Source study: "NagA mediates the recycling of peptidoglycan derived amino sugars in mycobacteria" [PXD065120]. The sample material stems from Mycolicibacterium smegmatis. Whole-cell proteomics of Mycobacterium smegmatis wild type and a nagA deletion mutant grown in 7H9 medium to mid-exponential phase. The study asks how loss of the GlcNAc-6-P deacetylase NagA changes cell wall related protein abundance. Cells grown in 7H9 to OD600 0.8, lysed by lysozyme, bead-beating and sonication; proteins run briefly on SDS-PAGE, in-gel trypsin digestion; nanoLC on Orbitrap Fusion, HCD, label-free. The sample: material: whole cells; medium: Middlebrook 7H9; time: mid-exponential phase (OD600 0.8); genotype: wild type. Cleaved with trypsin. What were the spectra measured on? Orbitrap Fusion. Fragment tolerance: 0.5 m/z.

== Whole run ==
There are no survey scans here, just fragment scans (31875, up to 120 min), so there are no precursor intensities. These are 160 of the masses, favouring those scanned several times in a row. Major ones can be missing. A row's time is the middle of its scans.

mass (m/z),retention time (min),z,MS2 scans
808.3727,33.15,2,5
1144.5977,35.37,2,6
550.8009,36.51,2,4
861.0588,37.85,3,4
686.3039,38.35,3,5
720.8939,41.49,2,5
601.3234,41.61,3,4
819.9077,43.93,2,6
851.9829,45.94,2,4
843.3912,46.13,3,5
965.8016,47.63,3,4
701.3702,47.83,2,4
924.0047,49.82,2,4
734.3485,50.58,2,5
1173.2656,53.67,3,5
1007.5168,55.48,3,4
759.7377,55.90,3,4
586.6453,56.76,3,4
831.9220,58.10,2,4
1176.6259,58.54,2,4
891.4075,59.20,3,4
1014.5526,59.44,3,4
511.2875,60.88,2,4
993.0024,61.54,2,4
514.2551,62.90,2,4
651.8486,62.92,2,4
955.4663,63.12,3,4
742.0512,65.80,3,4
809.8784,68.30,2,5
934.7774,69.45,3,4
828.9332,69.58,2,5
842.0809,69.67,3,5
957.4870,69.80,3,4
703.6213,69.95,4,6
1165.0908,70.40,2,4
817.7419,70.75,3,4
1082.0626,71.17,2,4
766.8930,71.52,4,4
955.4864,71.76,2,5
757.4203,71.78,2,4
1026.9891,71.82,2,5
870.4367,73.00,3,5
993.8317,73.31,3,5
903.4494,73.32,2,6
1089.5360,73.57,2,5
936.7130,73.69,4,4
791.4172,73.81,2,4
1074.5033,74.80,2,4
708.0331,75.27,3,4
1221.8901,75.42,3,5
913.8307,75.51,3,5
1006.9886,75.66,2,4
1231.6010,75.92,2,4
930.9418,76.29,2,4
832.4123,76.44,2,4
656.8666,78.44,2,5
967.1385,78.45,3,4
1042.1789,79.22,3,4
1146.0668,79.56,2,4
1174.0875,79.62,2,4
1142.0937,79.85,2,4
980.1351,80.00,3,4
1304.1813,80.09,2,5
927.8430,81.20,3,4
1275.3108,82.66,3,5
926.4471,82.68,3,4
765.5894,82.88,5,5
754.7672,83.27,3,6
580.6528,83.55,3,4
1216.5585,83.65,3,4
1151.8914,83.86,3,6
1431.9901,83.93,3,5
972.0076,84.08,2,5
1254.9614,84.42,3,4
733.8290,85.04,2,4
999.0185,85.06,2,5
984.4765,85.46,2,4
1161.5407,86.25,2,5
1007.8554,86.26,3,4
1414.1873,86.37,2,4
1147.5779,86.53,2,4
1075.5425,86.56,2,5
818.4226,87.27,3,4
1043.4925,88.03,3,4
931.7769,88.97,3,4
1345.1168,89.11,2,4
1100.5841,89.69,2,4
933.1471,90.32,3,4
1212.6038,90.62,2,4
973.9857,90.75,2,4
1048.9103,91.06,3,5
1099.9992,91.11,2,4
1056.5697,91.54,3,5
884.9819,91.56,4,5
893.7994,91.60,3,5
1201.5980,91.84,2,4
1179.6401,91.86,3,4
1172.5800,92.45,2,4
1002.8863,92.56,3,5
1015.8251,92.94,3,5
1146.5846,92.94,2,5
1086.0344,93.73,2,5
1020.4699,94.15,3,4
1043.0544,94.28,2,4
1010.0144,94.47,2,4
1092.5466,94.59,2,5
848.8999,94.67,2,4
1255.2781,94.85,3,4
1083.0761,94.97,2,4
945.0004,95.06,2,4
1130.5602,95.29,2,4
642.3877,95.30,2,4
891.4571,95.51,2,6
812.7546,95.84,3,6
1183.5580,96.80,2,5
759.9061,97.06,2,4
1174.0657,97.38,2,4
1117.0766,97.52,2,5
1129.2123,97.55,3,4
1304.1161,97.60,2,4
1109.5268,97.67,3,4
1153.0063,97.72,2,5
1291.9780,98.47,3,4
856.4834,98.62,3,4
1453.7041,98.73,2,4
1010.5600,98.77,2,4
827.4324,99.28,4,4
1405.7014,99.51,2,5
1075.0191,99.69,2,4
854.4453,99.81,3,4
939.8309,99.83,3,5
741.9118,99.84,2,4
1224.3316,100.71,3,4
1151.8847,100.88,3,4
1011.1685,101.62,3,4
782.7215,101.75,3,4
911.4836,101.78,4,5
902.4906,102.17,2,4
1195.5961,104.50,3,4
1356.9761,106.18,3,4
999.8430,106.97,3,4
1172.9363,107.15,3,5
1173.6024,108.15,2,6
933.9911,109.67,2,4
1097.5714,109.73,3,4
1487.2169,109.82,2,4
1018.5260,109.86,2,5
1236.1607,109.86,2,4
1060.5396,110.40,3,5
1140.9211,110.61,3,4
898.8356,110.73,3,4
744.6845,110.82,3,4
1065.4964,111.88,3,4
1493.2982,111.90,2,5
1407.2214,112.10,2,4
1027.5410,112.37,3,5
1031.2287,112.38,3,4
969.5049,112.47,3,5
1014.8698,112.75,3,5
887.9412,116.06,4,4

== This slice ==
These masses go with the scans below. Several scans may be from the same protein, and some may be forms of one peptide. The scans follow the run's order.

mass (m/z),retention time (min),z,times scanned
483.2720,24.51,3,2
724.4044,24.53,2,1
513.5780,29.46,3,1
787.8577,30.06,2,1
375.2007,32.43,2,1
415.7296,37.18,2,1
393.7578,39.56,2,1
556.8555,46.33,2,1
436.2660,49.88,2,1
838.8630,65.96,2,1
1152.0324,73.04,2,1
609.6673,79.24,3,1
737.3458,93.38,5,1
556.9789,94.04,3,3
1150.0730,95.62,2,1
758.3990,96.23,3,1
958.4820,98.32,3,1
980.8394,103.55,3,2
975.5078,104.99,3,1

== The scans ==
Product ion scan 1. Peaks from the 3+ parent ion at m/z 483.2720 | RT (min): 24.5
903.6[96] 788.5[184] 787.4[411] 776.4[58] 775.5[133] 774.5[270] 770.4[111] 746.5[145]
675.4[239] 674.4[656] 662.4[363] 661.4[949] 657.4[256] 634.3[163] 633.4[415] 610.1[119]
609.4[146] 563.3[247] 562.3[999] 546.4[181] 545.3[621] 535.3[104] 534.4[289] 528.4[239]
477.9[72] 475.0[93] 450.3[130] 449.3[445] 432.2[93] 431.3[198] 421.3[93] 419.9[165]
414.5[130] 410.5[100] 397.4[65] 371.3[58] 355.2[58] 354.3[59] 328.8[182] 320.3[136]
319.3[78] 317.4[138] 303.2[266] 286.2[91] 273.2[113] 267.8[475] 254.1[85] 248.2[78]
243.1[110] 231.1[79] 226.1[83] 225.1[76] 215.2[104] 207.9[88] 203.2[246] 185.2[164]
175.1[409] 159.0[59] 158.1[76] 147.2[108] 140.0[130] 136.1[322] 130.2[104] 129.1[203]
What each peak is: 175.1 (y1 +R) | 303.2 (y2 +K) | 431.3 (y3 +Q) | 545.3 (y4 +N) | 674.4 (y5 +E) | 787.4 (y6 +L) | 320.3 (b2 +YR) | 449.3 (b3 +E) | 225.1 (b3 2+) | 562.3 (b4 +I) | 661.4 (b5 +V) | 774.5 (b6 +L) | 903.6 (b7 +E) | 158.1 (y1-NH3) | 286.2 (y2-NH3) | 528.4 (y4-NH3) | 770.4 (y6-NH3) | 421.3 (a3) | 534.4 (a4) | 136.1 (Imm-Y) | 450.3 (b3 M+1) | 546.4 (y4 M+1) | 563.3 (b4 M+1) | 662.4 (b5 M+1) | 675.4 (y5 M+1) | 775.5 (b6 M+1) | 788.5 (y6 M+1)
Ranking:
1. YREIVLENQKR (confidence 99%)

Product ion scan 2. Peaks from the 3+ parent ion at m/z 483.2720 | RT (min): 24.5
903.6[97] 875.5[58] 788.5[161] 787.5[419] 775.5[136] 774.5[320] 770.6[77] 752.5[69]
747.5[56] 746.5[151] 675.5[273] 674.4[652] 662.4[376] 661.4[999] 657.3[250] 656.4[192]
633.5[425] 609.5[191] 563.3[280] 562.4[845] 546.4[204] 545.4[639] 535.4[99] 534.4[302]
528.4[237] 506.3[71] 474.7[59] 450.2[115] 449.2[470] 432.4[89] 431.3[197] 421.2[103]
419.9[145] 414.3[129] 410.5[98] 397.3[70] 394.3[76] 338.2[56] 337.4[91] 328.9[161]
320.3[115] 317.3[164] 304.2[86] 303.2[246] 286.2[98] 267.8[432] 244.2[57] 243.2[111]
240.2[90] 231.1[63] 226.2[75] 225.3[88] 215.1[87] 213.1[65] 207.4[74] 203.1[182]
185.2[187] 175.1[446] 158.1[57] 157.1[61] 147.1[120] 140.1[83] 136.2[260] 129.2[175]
The same precursor as scan 1 and at about the same time. Shared peaks include scan 1's b6, b7, y1, y2, y3, y4, y5 and y6.
What each peak is: 175.1 (y1 +R) | 303.2 (y2 +K) | 431.3 (y3 +Q) | 545.4 (y4 +N) | 674.4 (y5 +E) | 787.5 (y6 +L) | 394.3 (y6 2+) | 320.3 (b2 +YR) | 449.2 (b3 +E) | 225.3 (b3 2+) | 562.4 (b4 +I) | 661.4 (b5 +V) | 774.5 (b6 +L) | 903.6 (b7 +E) | 157.1 (y1-H2O) | 286.2 (y2-NH3) | 528.4 (y4-NH3) | 656.4 (y5-H2O) | 657.3 (y5-NH3) | 770.6 (y6-NH3) | 421.2 (a3) | 534.4 (a4) | 136.2 (Imm-Y) | 450.2 (b3 M+1) | 546.4 (y4 M+1) | 563.3 (b4 M+1) | 662.4 (b5 M+1) | 675.5 (y5 M+1) | 775.5 (b6 M+1) | 788.5 (y6 M+1)
Ranking:
1. YREIVLENQKR (confidence 99%)

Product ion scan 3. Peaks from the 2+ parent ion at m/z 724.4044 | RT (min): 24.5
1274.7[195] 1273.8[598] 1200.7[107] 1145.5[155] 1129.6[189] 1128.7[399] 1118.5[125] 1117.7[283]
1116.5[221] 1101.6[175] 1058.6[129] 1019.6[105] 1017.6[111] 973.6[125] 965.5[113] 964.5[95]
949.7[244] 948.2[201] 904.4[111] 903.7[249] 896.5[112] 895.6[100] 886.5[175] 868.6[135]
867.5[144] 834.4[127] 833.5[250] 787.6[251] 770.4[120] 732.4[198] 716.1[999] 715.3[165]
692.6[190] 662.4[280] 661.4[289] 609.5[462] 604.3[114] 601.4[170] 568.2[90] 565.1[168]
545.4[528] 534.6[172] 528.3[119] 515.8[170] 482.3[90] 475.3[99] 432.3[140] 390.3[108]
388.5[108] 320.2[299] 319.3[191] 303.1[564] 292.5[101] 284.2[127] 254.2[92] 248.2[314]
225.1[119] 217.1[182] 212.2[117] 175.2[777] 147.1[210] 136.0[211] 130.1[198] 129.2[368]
Same neutral mass as scan 1, at another charge and at about the same time. Shared peaks include that scan's b2, b5, b7, y1, y4 and y6.
What each peak is: 175.2 (y1 +R) | 545.4 (y4 +NQK) | 787.6 (y6 +LE) | 1128.7 (y9 +EIV) | 565.1 (y9 2+) | 320.2 (b2 +YR) | 661.4 (b5 +EIV) | 903.7 (b7 +LE) | 1017.6 (b8 +N) | 1145.5 (b9 +Q) | 1273.8 (b10 +K) | 770.4 (y6-NH3) | 432.3 (b3-NH3) | 303.1 (b2-NH3 or y2) | 886.5 (y7 or b7-NH3) | 1129.6 (y9 M+1) | 1274.7 (b10 M+1)
Ranking:
1. YREIVLENQKR (confidence 99%)

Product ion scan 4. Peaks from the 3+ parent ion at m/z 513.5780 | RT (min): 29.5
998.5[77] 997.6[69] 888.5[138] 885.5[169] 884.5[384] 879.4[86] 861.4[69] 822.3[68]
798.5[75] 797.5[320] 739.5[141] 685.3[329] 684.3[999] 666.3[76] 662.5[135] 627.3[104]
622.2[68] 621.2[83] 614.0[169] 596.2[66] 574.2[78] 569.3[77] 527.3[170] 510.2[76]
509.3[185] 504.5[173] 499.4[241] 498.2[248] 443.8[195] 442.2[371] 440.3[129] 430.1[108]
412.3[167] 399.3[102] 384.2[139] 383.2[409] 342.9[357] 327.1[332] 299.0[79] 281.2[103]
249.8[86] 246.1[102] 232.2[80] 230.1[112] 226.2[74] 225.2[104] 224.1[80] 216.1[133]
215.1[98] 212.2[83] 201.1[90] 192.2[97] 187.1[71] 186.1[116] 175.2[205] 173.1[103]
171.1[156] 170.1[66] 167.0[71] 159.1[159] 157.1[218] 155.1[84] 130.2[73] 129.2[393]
What each peak is: 175.2 (y1 +R) | 246.1 (y2 +A) | 383.2 (y3 +H) | 192.2 (y3 2+) | 498.2 (y4 +D) | 249.8 (y4 2+) | 627.3 (y5 +E) | 684.3 (y6 +G) | 342.9 (y6 2+) | 797.5 (y7 +I) | 884.5 (y8 +S) | 997.6 (y9 +L) | 614.0 (y12 2+ +GGD) | 662.5 (y13 2+ +P) | 442.2 (y13 3+) | 129.2 (b2 +GA) | 216.1 (b3 +S) | 666.3 (y6-H2O) | 157.1 (y1-H2O or b4 2+) | 399.3 (y7 2+ or a6) | 384.2 (y3 M+1) | 685.3 (y6 M+1) | 798.5 (y7 M+1) | 885.5 (y8 M+1)
Ranking:
1. GASPGGDLSIGEDHAR (confidence 99%)

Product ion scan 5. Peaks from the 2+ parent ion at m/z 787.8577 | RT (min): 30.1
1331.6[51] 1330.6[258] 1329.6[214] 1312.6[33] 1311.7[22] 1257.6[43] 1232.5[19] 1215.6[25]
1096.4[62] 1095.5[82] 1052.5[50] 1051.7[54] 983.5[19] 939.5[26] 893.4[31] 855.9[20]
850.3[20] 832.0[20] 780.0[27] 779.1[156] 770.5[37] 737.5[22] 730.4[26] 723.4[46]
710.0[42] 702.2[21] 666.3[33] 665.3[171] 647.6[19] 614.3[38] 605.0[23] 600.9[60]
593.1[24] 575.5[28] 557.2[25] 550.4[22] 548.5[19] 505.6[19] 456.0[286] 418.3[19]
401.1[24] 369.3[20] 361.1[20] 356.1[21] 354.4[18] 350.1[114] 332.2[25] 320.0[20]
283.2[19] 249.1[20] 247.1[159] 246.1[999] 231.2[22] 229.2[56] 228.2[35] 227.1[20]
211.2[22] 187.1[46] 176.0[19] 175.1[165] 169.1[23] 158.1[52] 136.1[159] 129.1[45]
What each peak is: 175.1 (y1 +R) | 246.1 (y2 +A) | 361.1 (y3 +D) | 456.0 (y7 2+) | 723.4 (y12 2+) | 187.1 (b2 +EG) | 350.1 (b3 +Y) | 665.3 (b6 +ISD) | 1329.6 (b11) | 158.1 (y1-NH3) | 228.2 (y2-H2O) | 229.2 (y2-NH3) | 730.4 (y6-NH3) | 893.4 (y7-NH3) | 1095.5 (y9-NH3) | 169.1 (b2-H2O) | 332.2 (b3-H2O) | 1312.6 (b11-NH3) | 779.1 (precursor-H2O 2+) | 136.1 (Imm-Y) | 666.3 (b6 M+1) | 1096.4 (y9-NH3 M+1)
Ranking:
1. EGYISDYRTEDAR (confidence 99%)

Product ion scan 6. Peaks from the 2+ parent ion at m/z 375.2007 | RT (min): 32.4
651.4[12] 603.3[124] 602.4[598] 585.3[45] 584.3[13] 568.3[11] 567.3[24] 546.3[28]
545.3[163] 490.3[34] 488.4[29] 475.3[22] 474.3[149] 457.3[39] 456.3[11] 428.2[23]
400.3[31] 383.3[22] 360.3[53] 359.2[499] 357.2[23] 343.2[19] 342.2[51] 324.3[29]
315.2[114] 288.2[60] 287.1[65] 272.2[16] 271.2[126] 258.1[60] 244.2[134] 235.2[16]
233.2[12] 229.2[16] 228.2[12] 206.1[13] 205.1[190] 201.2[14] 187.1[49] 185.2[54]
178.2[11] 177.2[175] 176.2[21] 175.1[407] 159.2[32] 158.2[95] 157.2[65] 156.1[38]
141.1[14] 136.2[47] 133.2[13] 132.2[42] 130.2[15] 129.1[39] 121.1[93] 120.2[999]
What each peak is: 175.1 (y1 +R) | 288.2 (y2 +L) | 359.2 (y3 +A) | 474.3 (y4 +D) | 545.3 (y5 +A) | 602.4 (y6 +G) | 205.1 (b2 +FG) | 157.2 (y1-H2O) | 158.2 (y1-NH3) | 271.2 (y2-NH3) | 342.2 (y3-NH3) | 457.3 (y4-NH3) | 585.3 (y6-NH3) | 187.1 (b2-H2O) | 258.1 (b3-H2O) | 177.2 (a2) | 360.3 (y3 M+1) | 475.3 (y4 M+1) | 546.3 (y5 M+1) | 603.3 (y6 M+1)
Ranking:
1. FGADALR (confidence 99%)

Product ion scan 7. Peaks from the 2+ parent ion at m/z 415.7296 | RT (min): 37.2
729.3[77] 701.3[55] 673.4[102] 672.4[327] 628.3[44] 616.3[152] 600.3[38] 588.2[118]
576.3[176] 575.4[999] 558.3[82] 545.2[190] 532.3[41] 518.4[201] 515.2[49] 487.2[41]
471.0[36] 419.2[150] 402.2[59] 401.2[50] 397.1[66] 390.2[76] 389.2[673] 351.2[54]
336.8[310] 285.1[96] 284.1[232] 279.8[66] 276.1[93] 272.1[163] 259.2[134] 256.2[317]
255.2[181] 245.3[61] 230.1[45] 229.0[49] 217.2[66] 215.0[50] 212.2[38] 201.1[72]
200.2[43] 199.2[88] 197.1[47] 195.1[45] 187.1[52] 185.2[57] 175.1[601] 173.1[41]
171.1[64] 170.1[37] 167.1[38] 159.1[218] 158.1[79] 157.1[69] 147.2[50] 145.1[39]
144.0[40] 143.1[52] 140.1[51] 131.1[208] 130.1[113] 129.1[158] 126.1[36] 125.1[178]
What each peak is: 175.1 (y1 +R) | 276.1 (y2 +T) | 389.2 (y3 +L) | 575.4 (y4 +W) | 672.4 (y5 +P) | 336.8 (y5 2+) | 256.2 (b3 +ASP) | 158.1 (y1-NH3) | 259.2 (y2-NH3) | 558.3 (y4-NH3) | 131.1 (a2) | 628.3 (a6) | 390.2 (y3 M+1) | 576.3 (y4 M+1) | 673.4 (y5 M+1)
Ranking:
1. ASPWLTR (confidence 99%)

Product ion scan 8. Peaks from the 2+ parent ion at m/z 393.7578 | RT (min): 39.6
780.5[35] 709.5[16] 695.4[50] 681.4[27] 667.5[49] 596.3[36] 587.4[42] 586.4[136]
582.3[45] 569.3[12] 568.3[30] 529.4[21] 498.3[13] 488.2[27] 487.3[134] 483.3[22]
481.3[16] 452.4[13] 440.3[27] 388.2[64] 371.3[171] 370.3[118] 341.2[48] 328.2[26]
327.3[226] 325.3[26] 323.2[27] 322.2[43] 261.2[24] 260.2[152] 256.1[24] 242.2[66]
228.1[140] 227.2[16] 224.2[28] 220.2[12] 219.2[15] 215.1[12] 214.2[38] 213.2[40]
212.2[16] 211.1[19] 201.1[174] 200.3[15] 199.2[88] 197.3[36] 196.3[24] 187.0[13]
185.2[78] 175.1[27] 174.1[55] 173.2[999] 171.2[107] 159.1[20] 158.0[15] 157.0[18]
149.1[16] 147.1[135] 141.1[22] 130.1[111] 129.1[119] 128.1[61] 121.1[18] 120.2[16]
What each peak is: 147.1 (y1 +K) | 260.2 (y2 +L) | 388.2 (y3 +Q) | 487.3 (y4 +V) | 586.4 (y5 +V) | 201.1 (b2 +SL) | 129.1 (y1-H2O) | 242.2 (y2-H2O) | 370.3 (y3-H2O) | 173.2 (a2) | 371.3 (y3-NH3 or a4) | 488.2 (y4 M+1) | 587.4 (y5 M+1)
Ranking:
1. SLVVQLK (confidence 99%)

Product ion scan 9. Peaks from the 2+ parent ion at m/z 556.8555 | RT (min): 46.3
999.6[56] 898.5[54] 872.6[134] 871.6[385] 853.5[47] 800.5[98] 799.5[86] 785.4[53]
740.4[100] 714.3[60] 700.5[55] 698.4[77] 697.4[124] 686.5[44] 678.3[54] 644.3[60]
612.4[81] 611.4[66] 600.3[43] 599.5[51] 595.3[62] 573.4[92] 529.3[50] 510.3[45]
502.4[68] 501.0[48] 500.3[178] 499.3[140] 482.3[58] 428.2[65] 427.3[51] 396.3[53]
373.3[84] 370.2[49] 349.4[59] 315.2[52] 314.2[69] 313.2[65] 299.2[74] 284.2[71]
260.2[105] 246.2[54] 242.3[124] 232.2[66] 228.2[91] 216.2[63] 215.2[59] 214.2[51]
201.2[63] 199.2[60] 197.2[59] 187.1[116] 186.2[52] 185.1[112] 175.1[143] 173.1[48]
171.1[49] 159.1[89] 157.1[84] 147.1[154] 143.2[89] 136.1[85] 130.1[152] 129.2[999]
What each peak is: 147.1 (y1 +K) | 260.2 (y2 +L) | 373.3 (y3 +I) | 502.4 (y4 +E) | 573.4 (y5 +A) | 686.5 (y6 +I) | 800.5 (y7 +N) | 871.6 (y8 +A) | 999.6 (y9 +K) | 500.3 (y9 2+) | 242.3 (b2 +LK) | 313.2 (b3 +A) | 427.3 (b4 +N) | 611.4 (b6 +IA) | 740.4 (b7 +E) | 129.2 (y1-H2O) | 214.2 (a2) | 872.6 (y8 M+1)
Ranking:
1. LKANIAEILK (confidence 99%)

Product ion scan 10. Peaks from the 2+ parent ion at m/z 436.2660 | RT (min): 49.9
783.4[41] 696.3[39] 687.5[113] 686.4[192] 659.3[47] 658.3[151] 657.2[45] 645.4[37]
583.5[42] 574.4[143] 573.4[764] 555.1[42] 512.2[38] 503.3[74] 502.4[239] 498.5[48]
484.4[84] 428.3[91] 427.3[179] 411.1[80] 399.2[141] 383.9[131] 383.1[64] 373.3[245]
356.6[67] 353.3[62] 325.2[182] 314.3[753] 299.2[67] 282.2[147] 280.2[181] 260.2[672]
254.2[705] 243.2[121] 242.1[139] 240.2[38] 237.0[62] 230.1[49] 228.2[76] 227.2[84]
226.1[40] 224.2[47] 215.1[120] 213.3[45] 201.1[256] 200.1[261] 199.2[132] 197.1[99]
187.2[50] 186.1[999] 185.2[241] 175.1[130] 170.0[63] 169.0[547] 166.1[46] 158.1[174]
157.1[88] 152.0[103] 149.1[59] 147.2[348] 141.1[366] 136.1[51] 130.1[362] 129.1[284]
Against scan 9, this peptide measures about 241.18 Da lighter. The peaks in common include scan 9's y1, y2, y3, y4, y5 and y6. Shifted by that mass: that scan's b4 to 186.1 (b2 here).
What each peak is: 147.2 (y1 +K) | 260.2 (y2 +L) | 373.3 (y3 +I) | 502.4 (y4 +E) | 573.4 (y5 +A) | 686.4 (y6 +I) | 186.1 (b2 +AN) | 299.2 (b3 +I) | 129.1 (y1-H2O) | 130.1 (y1-NH3) | 242.1 (y2-H2O) | 783.4 (y7-NH3) | 169.0 (b2-NH3) | 282.2 (b3-NH3) | 353.3 (b4-NH3) | 158.1 (a2) | 427.3 (precursor-H2O 2+) | 503.3 (y4 M+1) | 574.4 (y5 M+1) | 687.5 (y6 M+1)
Ranking:
1. ANIAEILK (confidence 99%)

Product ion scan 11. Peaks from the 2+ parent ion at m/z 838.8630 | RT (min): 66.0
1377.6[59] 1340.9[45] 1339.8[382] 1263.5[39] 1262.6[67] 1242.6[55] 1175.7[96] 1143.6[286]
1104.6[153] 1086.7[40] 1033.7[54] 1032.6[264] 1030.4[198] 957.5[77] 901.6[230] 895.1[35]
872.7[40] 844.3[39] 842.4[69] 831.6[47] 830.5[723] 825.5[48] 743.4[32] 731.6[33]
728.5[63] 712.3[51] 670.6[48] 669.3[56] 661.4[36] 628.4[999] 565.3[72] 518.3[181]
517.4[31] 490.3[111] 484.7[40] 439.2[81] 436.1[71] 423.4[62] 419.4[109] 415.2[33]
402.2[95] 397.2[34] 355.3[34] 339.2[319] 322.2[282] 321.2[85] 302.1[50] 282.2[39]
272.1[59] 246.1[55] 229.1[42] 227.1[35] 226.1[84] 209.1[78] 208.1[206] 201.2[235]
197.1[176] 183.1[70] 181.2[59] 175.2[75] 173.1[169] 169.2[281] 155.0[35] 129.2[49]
What each peak is: 175.2 (y1 +R) | 436.1 (y3 +FN) | 565.3 (y4 +E) | 728.5 (y5 +Y) | 842.4 (y6 +N) | 957.5 (y7 +D) | 1104.6 (y8 +F) | 1175.7 (y9 +A) | 1262.6 (y10 +S) | 1377.6 (y11 +D) | 201.2 (b2 +AE) | 415.2 (b4 +VD) | 419.4 (y3-NH3) | 825.5 (y6-NH3) | 1086.7 (y8-H2O) | 183.1 (b2-H2O) | 282.2 (b3-H2O) | 397.2 (b4-H2O) | 173.1 (a2) | 1263.5 (y10 M+1)
Ranking:
1. AEVDSAFDNYEFNR (confidence 99%)

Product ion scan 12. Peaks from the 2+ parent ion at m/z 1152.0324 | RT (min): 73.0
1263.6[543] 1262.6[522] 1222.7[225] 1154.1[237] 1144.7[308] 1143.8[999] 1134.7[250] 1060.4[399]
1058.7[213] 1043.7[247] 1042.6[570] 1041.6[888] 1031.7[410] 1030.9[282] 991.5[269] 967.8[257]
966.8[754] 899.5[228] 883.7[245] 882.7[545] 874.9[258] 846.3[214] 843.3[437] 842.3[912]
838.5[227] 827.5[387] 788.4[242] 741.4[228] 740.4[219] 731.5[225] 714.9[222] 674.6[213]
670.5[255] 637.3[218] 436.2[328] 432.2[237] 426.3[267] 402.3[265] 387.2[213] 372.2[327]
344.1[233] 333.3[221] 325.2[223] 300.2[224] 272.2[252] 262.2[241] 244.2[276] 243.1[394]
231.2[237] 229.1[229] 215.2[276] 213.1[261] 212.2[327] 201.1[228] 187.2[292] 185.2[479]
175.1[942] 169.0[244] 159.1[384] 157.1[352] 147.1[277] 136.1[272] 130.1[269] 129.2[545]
Relative to scan 11, this peptide measures about 626.34 Da heavier. Recurring here: scan 11's y1, y3, y6 and y10. Moved by the same mass: scan 11's b2 to 827.5 (b7 here), b4 to 1041.6 (b9 here).
What each peak is: 175.1 (y1 +R) | 436.2 (y3 +FN) | 842.3 (y6 +NYE) | 1262.6 (y10) | 966.8 (y16 2+) | 243.1 (b2 +LE) | 372.2 (b3 +E) | 827.5 (b7) | 1041.6 (b9 +VD) | 731.5 (b13 2+) | 788.4 (b14 2+ +N) | 157.1 (y1-H2O) | 272.2 (y2-NH3) | 215.2 (a2) | 344.1 (a3) | 670.5 (a6) | 136.1 (Imm-Y) | 843.3 (y6 M+1) | 1042.6 (b9 M+1)
Ranking:
1. LEEVRAEVDSAFDNYEFNR (confidence 99%)

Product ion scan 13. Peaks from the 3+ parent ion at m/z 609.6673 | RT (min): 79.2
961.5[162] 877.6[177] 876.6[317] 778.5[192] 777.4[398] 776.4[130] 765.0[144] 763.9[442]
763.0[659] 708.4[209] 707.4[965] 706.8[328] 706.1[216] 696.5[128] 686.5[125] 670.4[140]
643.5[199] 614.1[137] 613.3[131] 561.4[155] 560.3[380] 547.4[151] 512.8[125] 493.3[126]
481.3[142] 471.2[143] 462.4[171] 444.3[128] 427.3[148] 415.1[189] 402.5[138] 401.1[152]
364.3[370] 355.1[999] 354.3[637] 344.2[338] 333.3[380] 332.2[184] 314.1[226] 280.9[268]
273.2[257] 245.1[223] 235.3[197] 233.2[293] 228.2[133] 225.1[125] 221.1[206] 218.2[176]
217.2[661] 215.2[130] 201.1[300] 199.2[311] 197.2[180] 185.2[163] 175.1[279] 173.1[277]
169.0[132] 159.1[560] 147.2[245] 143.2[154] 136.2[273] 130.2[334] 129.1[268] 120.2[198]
What each peak is: 147.2 (y1 +K) | 333.3 (y2 +W) | 547.4 (y4 +TL) | 777.4 (y6 +TE) | 876.6 (y7 +V) | 364.3 (b3 +LLH) | 560.3 (b5 +PV) | 280.9 (b5 2+) | 707.4 (b6 +M[Oxidation]) | 354.3 (b6 2+) | 129.1 (y1-H2O) | 130.2 (y1-NH3) | 199.2 (a2) | 120.2 (Imm-F) | 159.1 (Imm-W) | 561.4 (b5 M+1) | 708.4 (b6 M+1) | 778.5 (y6 M+1) | 877.6 (y7 M+1)
Ranking:
1. LLHPVM[Oxidation]PFVTETLWK (confidence 99%)

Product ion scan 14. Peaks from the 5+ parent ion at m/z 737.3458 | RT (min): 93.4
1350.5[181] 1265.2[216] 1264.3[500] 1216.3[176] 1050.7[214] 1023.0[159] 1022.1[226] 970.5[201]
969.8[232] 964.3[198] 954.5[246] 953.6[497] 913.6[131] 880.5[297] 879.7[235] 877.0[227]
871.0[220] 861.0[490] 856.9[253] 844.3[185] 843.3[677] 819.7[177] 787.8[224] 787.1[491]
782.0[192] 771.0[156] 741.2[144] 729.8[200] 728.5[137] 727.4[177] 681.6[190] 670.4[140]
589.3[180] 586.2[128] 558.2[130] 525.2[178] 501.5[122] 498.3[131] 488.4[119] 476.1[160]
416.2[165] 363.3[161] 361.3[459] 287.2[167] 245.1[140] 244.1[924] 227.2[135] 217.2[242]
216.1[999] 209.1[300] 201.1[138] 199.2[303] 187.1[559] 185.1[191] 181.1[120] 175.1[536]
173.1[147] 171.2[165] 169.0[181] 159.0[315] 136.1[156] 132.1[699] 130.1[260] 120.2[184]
What each peak is: 175.1 (y1 +R) | 361.3 (y3 +AD) | 181.1 (y3 2+) | 476.1 (y4 +D) | 589.3 (y5 +I) | 787.1 (y12 2+) | 953.6 (y15 2+ +FAD) | 1022.1 (y16 2+ +H) | 1050.7 (y17 2+ +G) | 782.0 (y19 3+ +GW) | 1264.3 (y21 2+ +PS) | 843.3 (y21 3+) | 877.0 (y22 3+ +T) | 1350.5 (y23 2+ +A) | 244.1 (b2 +GW) | 913.6 (b8) | 856.9 (b23 3+) | 216.1 (a2) | 558.2 (b5-H2O or y9 2+) | 120.2 (Imm-F) | 159.0 (Imm-W)
Ranking:
1. GWFANTVHAATPSGWGHFADDRWELFHIDADR (confidence 99%)

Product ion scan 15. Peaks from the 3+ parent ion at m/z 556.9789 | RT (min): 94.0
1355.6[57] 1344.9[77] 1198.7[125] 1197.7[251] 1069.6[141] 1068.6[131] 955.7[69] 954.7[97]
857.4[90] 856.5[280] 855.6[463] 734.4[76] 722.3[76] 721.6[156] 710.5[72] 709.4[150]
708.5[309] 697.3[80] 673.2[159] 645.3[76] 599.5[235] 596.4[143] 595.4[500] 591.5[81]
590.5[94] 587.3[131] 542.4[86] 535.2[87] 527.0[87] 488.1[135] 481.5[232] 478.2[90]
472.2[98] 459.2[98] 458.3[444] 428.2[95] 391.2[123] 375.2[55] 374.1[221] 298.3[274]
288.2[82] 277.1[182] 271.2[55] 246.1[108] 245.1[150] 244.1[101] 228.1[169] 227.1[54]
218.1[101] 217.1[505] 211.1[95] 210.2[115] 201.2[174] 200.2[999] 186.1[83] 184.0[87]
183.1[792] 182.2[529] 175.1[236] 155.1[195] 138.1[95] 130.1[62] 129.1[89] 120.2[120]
What each peak is: 175.1 (y1 +R) | 288.2 (y2 +I) | 458.3 (y4 +GL) | 595.4 (y5 +H) | 298.3 (y5 2+) | 708.5 (y6 +L) | 855.6 (y7 +F) | 428.2 (y7 2+) | 954.7 (y8 +V) | 478.2 (y8 2+) | 1068.6 (y9 +N) | 535.2 (y9 2+) | 1197.7 (y10 +E) | 599.5 (y10 2+) | 1344.9 (y11 +F) | 673.2 (y11 2+) | 721.6 (y12 2+ +P) | 228.1 (b2 +QV) | 472.2 (b4 +PF) | 271.2 (y2-NH3) | 590.5 (y10-H2O 2+) | 210.2 (b2-H2O) | 697.3 (b6-H2O) | 200.2 (a2) | 481.5 (b8 2+ or y12 3+) | 120.2 (Imm-F) | 459.2 (y4 M+1) | 596.4 (y5 M+1) | 709.4 (y6 M+1) | 856.5 (y7 M+1) | 955.7 (y8 M+1) | 1198.7 (y10 M+1)
Ranking:
1. QVPFENVFLHGLIR (confidence 99%)

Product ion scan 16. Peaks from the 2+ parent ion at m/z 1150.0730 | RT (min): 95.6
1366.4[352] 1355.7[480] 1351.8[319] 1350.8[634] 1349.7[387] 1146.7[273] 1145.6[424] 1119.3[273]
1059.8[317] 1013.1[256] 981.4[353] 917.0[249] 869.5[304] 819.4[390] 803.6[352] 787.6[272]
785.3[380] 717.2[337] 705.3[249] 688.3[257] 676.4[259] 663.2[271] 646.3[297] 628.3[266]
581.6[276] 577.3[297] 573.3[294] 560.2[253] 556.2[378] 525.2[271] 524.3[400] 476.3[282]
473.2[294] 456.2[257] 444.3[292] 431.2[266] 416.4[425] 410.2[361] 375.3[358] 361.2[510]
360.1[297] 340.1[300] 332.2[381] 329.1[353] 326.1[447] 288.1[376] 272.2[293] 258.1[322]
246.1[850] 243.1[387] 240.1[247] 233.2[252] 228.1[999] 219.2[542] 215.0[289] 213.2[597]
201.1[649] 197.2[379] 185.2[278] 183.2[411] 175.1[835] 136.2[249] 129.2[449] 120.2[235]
What each peak is: 175.1 (y1 +R) | 361.2 (y3 +AD) | 476.3 (y4 +D) | 819.4 (y7 +ELT) | 1145.6 (y11) | 573.3 (y11 2+) | 1355.7 (y13 +PL) | 219.2 (b2 +FA) | 332.2 (b3 +L) | 705.3 (b7) | 272.2 (y2-H2O) | 201.1 (b2-H2O) | 688.3 (b7-NH3) | 560.2 (b5-NH3 or y5-NH3) | 577.3 (b5 or y5) | 1146.7 (y11 M+1)
Ranking:
1. FALMNGAAPAPLPAASELTDADR (confidence 90%)

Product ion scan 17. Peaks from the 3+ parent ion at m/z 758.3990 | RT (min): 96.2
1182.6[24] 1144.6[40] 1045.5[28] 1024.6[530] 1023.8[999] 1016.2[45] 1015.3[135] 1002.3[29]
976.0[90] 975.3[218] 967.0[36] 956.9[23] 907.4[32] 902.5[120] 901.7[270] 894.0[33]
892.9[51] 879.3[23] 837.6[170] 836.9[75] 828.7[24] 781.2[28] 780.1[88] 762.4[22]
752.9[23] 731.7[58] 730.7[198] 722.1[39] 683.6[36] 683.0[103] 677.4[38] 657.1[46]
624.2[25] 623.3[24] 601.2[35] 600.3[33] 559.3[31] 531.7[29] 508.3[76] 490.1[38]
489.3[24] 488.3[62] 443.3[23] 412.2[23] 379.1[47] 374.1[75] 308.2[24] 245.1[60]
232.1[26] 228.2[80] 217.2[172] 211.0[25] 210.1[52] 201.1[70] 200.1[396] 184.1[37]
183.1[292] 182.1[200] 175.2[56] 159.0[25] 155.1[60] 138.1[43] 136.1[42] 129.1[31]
Compared with scan 15, this peptide measures about 604.26 Da heavier. Shared peaks include scan 15's b2 and y1. Shifted by that mass, divided by the ion's charge: scan 15's y5 2+ to 600.3 (y10 2+ here), y7 2+ to 730.7 (y12 2+ here), y8 2+ to 780.1 (y13 2+ here), y9 2+ to 836.9 (y14 2+ here), y10 2+ to 901.7 (y15 2+ here).
What each peak is: 175.2 (y1 +R) | 232.1 (y2 +G) | 379.1 (y3 +F) | 508.3 (y4 +E) | 623.3 (y5 +D) | 531.7 (y9 2+) | 600.3 (y10 2+ +H) | 657.1 (y11 2+ +L) | 730.7 (y12 2+ +F) | 780.1 (y13 2+ +V) | 836.9 (y14 2+ +N) | 901.7 (y15 2+ +E) | 975.3 (y16 2+ +F) | 1023.8 (y17 2+ +P) | 228.2 (b2 +QV) | 601.2 (b5 +PFE) | 762.4 (y6-NH3) | 210.1 (b2-H2O) | 308.2 (b3-NH3) | 200.1 (a2)
Ranking:
1. QVPFENVFLHGLIRDEFGR (confidence 99%)

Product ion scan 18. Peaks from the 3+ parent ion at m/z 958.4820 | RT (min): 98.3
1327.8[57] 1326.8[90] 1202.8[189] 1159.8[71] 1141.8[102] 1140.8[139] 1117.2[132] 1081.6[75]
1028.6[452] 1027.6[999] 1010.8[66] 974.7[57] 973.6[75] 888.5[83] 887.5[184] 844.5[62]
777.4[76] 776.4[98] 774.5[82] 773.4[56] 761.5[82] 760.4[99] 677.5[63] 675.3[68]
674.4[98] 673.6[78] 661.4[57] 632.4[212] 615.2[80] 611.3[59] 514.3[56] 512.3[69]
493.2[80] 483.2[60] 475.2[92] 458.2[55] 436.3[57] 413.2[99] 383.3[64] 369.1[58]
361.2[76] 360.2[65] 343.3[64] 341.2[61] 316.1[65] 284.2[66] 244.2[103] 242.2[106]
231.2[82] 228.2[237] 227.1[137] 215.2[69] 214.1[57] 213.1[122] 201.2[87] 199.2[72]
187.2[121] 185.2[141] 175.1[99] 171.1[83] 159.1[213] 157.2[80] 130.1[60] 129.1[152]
What each peak is: 175.1 (y1 +R) | 475.2 (y4 +ATQ) | 887.5 (y8) | 215.2 (b2 +TL) | 316.1 (b3 +T) | 844.5 (b9) | 157.2 (y1-H2O) | 458.2 (y4-NH3) | 773.4 (y7-NH3) | 187.2 (a2 or b4 2+) | 159.1 (Imm-W) | 888.5 (y8 M+1)
Ranking:
1. TLTGGESVVVATWPEPSGFAPDTVATQR (confidence 90%)

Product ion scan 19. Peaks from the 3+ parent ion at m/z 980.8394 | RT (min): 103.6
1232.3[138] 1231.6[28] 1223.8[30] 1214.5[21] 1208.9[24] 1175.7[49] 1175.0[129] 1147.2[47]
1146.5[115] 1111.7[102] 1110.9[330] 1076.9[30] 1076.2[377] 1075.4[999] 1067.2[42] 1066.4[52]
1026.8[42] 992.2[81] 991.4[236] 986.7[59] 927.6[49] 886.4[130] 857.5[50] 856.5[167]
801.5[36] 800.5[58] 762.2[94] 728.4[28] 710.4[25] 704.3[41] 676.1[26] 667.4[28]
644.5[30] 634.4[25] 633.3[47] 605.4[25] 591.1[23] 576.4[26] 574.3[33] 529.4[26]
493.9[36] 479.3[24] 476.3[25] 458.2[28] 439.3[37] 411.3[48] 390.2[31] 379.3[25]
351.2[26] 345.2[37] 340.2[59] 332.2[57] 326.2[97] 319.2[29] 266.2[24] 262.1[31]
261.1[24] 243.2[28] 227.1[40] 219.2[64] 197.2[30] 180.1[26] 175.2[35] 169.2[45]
Against scan 16, the neutral mass is about 641.36 Da heavier. Shared peaks include scan 16's b2, b3 and y1.
What each peak is: 175.2 (y1 +R) | 345.2 (y3 +LG) | 644.5 (y5 +WI) | 800.5 (y6 +R) | 986.7 (y8 +AD) | 886.4 (y16 2+) | 991.4 (y18 2+ +PL) | 1026.8 (y19 2+ +A) | 1075.4 (y20 2+ +P) | 1110.9 (y21 2+ +A) | 1146.5 (y22 2+ +A) | 1175.0 (y23 2+ +G) | 219.2 (b2 +FA) | 332.2 (b3 +L) | 479.3 (b4 +M[Oxidation]) | 576.4 (b5-NH3) | 633.3 (b6-NH3) | 704.3 (b7-NH3) | 634.4 (b6-NH3 M+1) | 801.5 (y6 M+1)
Ranking:
1. FALM[Oxidation]NGAAPAPLPAASELTDADRWILGR (confidence 99%)

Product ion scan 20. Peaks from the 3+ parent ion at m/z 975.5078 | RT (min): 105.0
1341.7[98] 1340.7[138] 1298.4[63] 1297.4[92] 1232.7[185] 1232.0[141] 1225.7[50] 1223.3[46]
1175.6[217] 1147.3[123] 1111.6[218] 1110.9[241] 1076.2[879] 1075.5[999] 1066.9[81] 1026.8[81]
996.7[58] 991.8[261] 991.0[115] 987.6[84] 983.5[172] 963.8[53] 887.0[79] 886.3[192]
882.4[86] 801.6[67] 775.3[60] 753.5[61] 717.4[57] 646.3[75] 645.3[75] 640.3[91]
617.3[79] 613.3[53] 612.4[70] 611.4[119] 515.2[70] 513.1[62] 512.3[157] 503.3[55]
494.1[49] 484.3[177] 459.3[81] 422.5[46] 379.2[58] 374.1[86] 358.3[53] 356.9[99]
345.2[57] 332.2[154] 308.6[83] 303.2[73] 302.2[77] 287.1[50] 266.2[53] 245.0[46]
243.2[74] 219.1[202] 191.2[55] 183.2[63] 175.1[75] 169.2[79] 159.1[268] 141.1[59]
Against scan 19, the neutral mass is about 15.99 Da lighter. The peaks in common include that scan's b3, y1, y3, y16 2+, y18 2+, y19 2+, y20 2+ and y21 2+.
What each peak is: 175.1 (y1 +R) | 345.2 (y3 +LG) | 886.3 (y16 2+) | 991.0 (y18 2+ +PL) | 1026.8 (y19 2+ +A) | 1075.5 (y20 2+ +P) | 1110.9 (y21 2+ +A) | 1232.0 (y24 2+ +NGA) | 1297.4 (y25 2+ +M) | 219.1 (b2 +FA) | 332.2 (b3 +L) | 617.3 (b6-NH3) | 996.7 (b21-H2O 2+) | 191.2 (a2) | 159.1 (Imm-W)
Ranking:
1. FALMNGAAPAPLPAASELTDADRWILGR (confidence 90%)

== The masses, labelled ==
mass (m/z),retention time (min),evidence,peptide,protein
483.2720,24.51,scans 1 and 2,YREIVLENQKR,atsA
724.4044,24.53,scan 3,YREIVLENQKR,atsA
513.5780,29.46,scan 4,GASPGGDLSIGEDHAR,valS
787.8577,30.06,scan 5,EGYISDYRTEDAR,rpsH
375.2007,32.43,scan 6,FGADALR,valS
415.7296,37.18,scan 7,ASPWLTR,Zinc finger CGNR domain-containing protein (A0QSM5)
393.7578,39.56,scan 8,SLVVQLK,rpsH
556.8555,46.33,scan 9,LKANIAEILK,rpsH
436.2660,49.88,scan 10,ANIAEILK,rpsH
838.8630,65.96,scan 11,AEVDSAFDNYEFNR,valS
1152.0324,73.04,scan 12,LEEVRAEVDSAFDNYEFNR,valS
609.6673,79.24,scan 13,LLHPVM[Oxidation]PFVTETLWK,valS
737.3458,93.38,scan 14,GWFANTVHAATPSGWGHFADDRWELFHIDADR,atsA
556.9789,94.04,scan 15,QVPFENVFLHGLIR,valS
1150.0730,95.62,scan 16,FALMNGAAPAPLPAASELTDADR,valS
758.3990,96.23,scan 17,QVPFENVFLHGLIRDEFGR,valS
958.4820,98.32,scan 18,TLTGGESVVVATWPEPSGFAPDTVATQR,valS
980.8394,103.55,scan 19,FALM[Oxidation]NGAAPAPLPAASELTDADRWILGR,valS
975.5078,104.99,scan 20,FALMNGAAPAPLPAASELTDADRWILGR,valS

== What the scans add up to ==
- Scans 1, 2, 3 and 14: 2 peptides of Arylsulfatase AtsA (atsA, I7G5N7). These scans cover residues 259-269 and 514-545 of its 786 residues.
- Scans 4, 6, 11, 12, 13, 15, 16, 17, 18, 19 and 20: 10 peptides of Valine--tRNA ligase (valS, I7G5N8). These scans cover residues 521-539, 558-564, 570-585, 600-646 and 695-737 of its 872 residues.
- Scans 5, 8, 9 and 10: 4 peptides of Small ribosomal subunit protein uS8 (rpsH, A0QSG3). These scans cover residues 32-41, 43-55 and 59-65 of its 132 residues.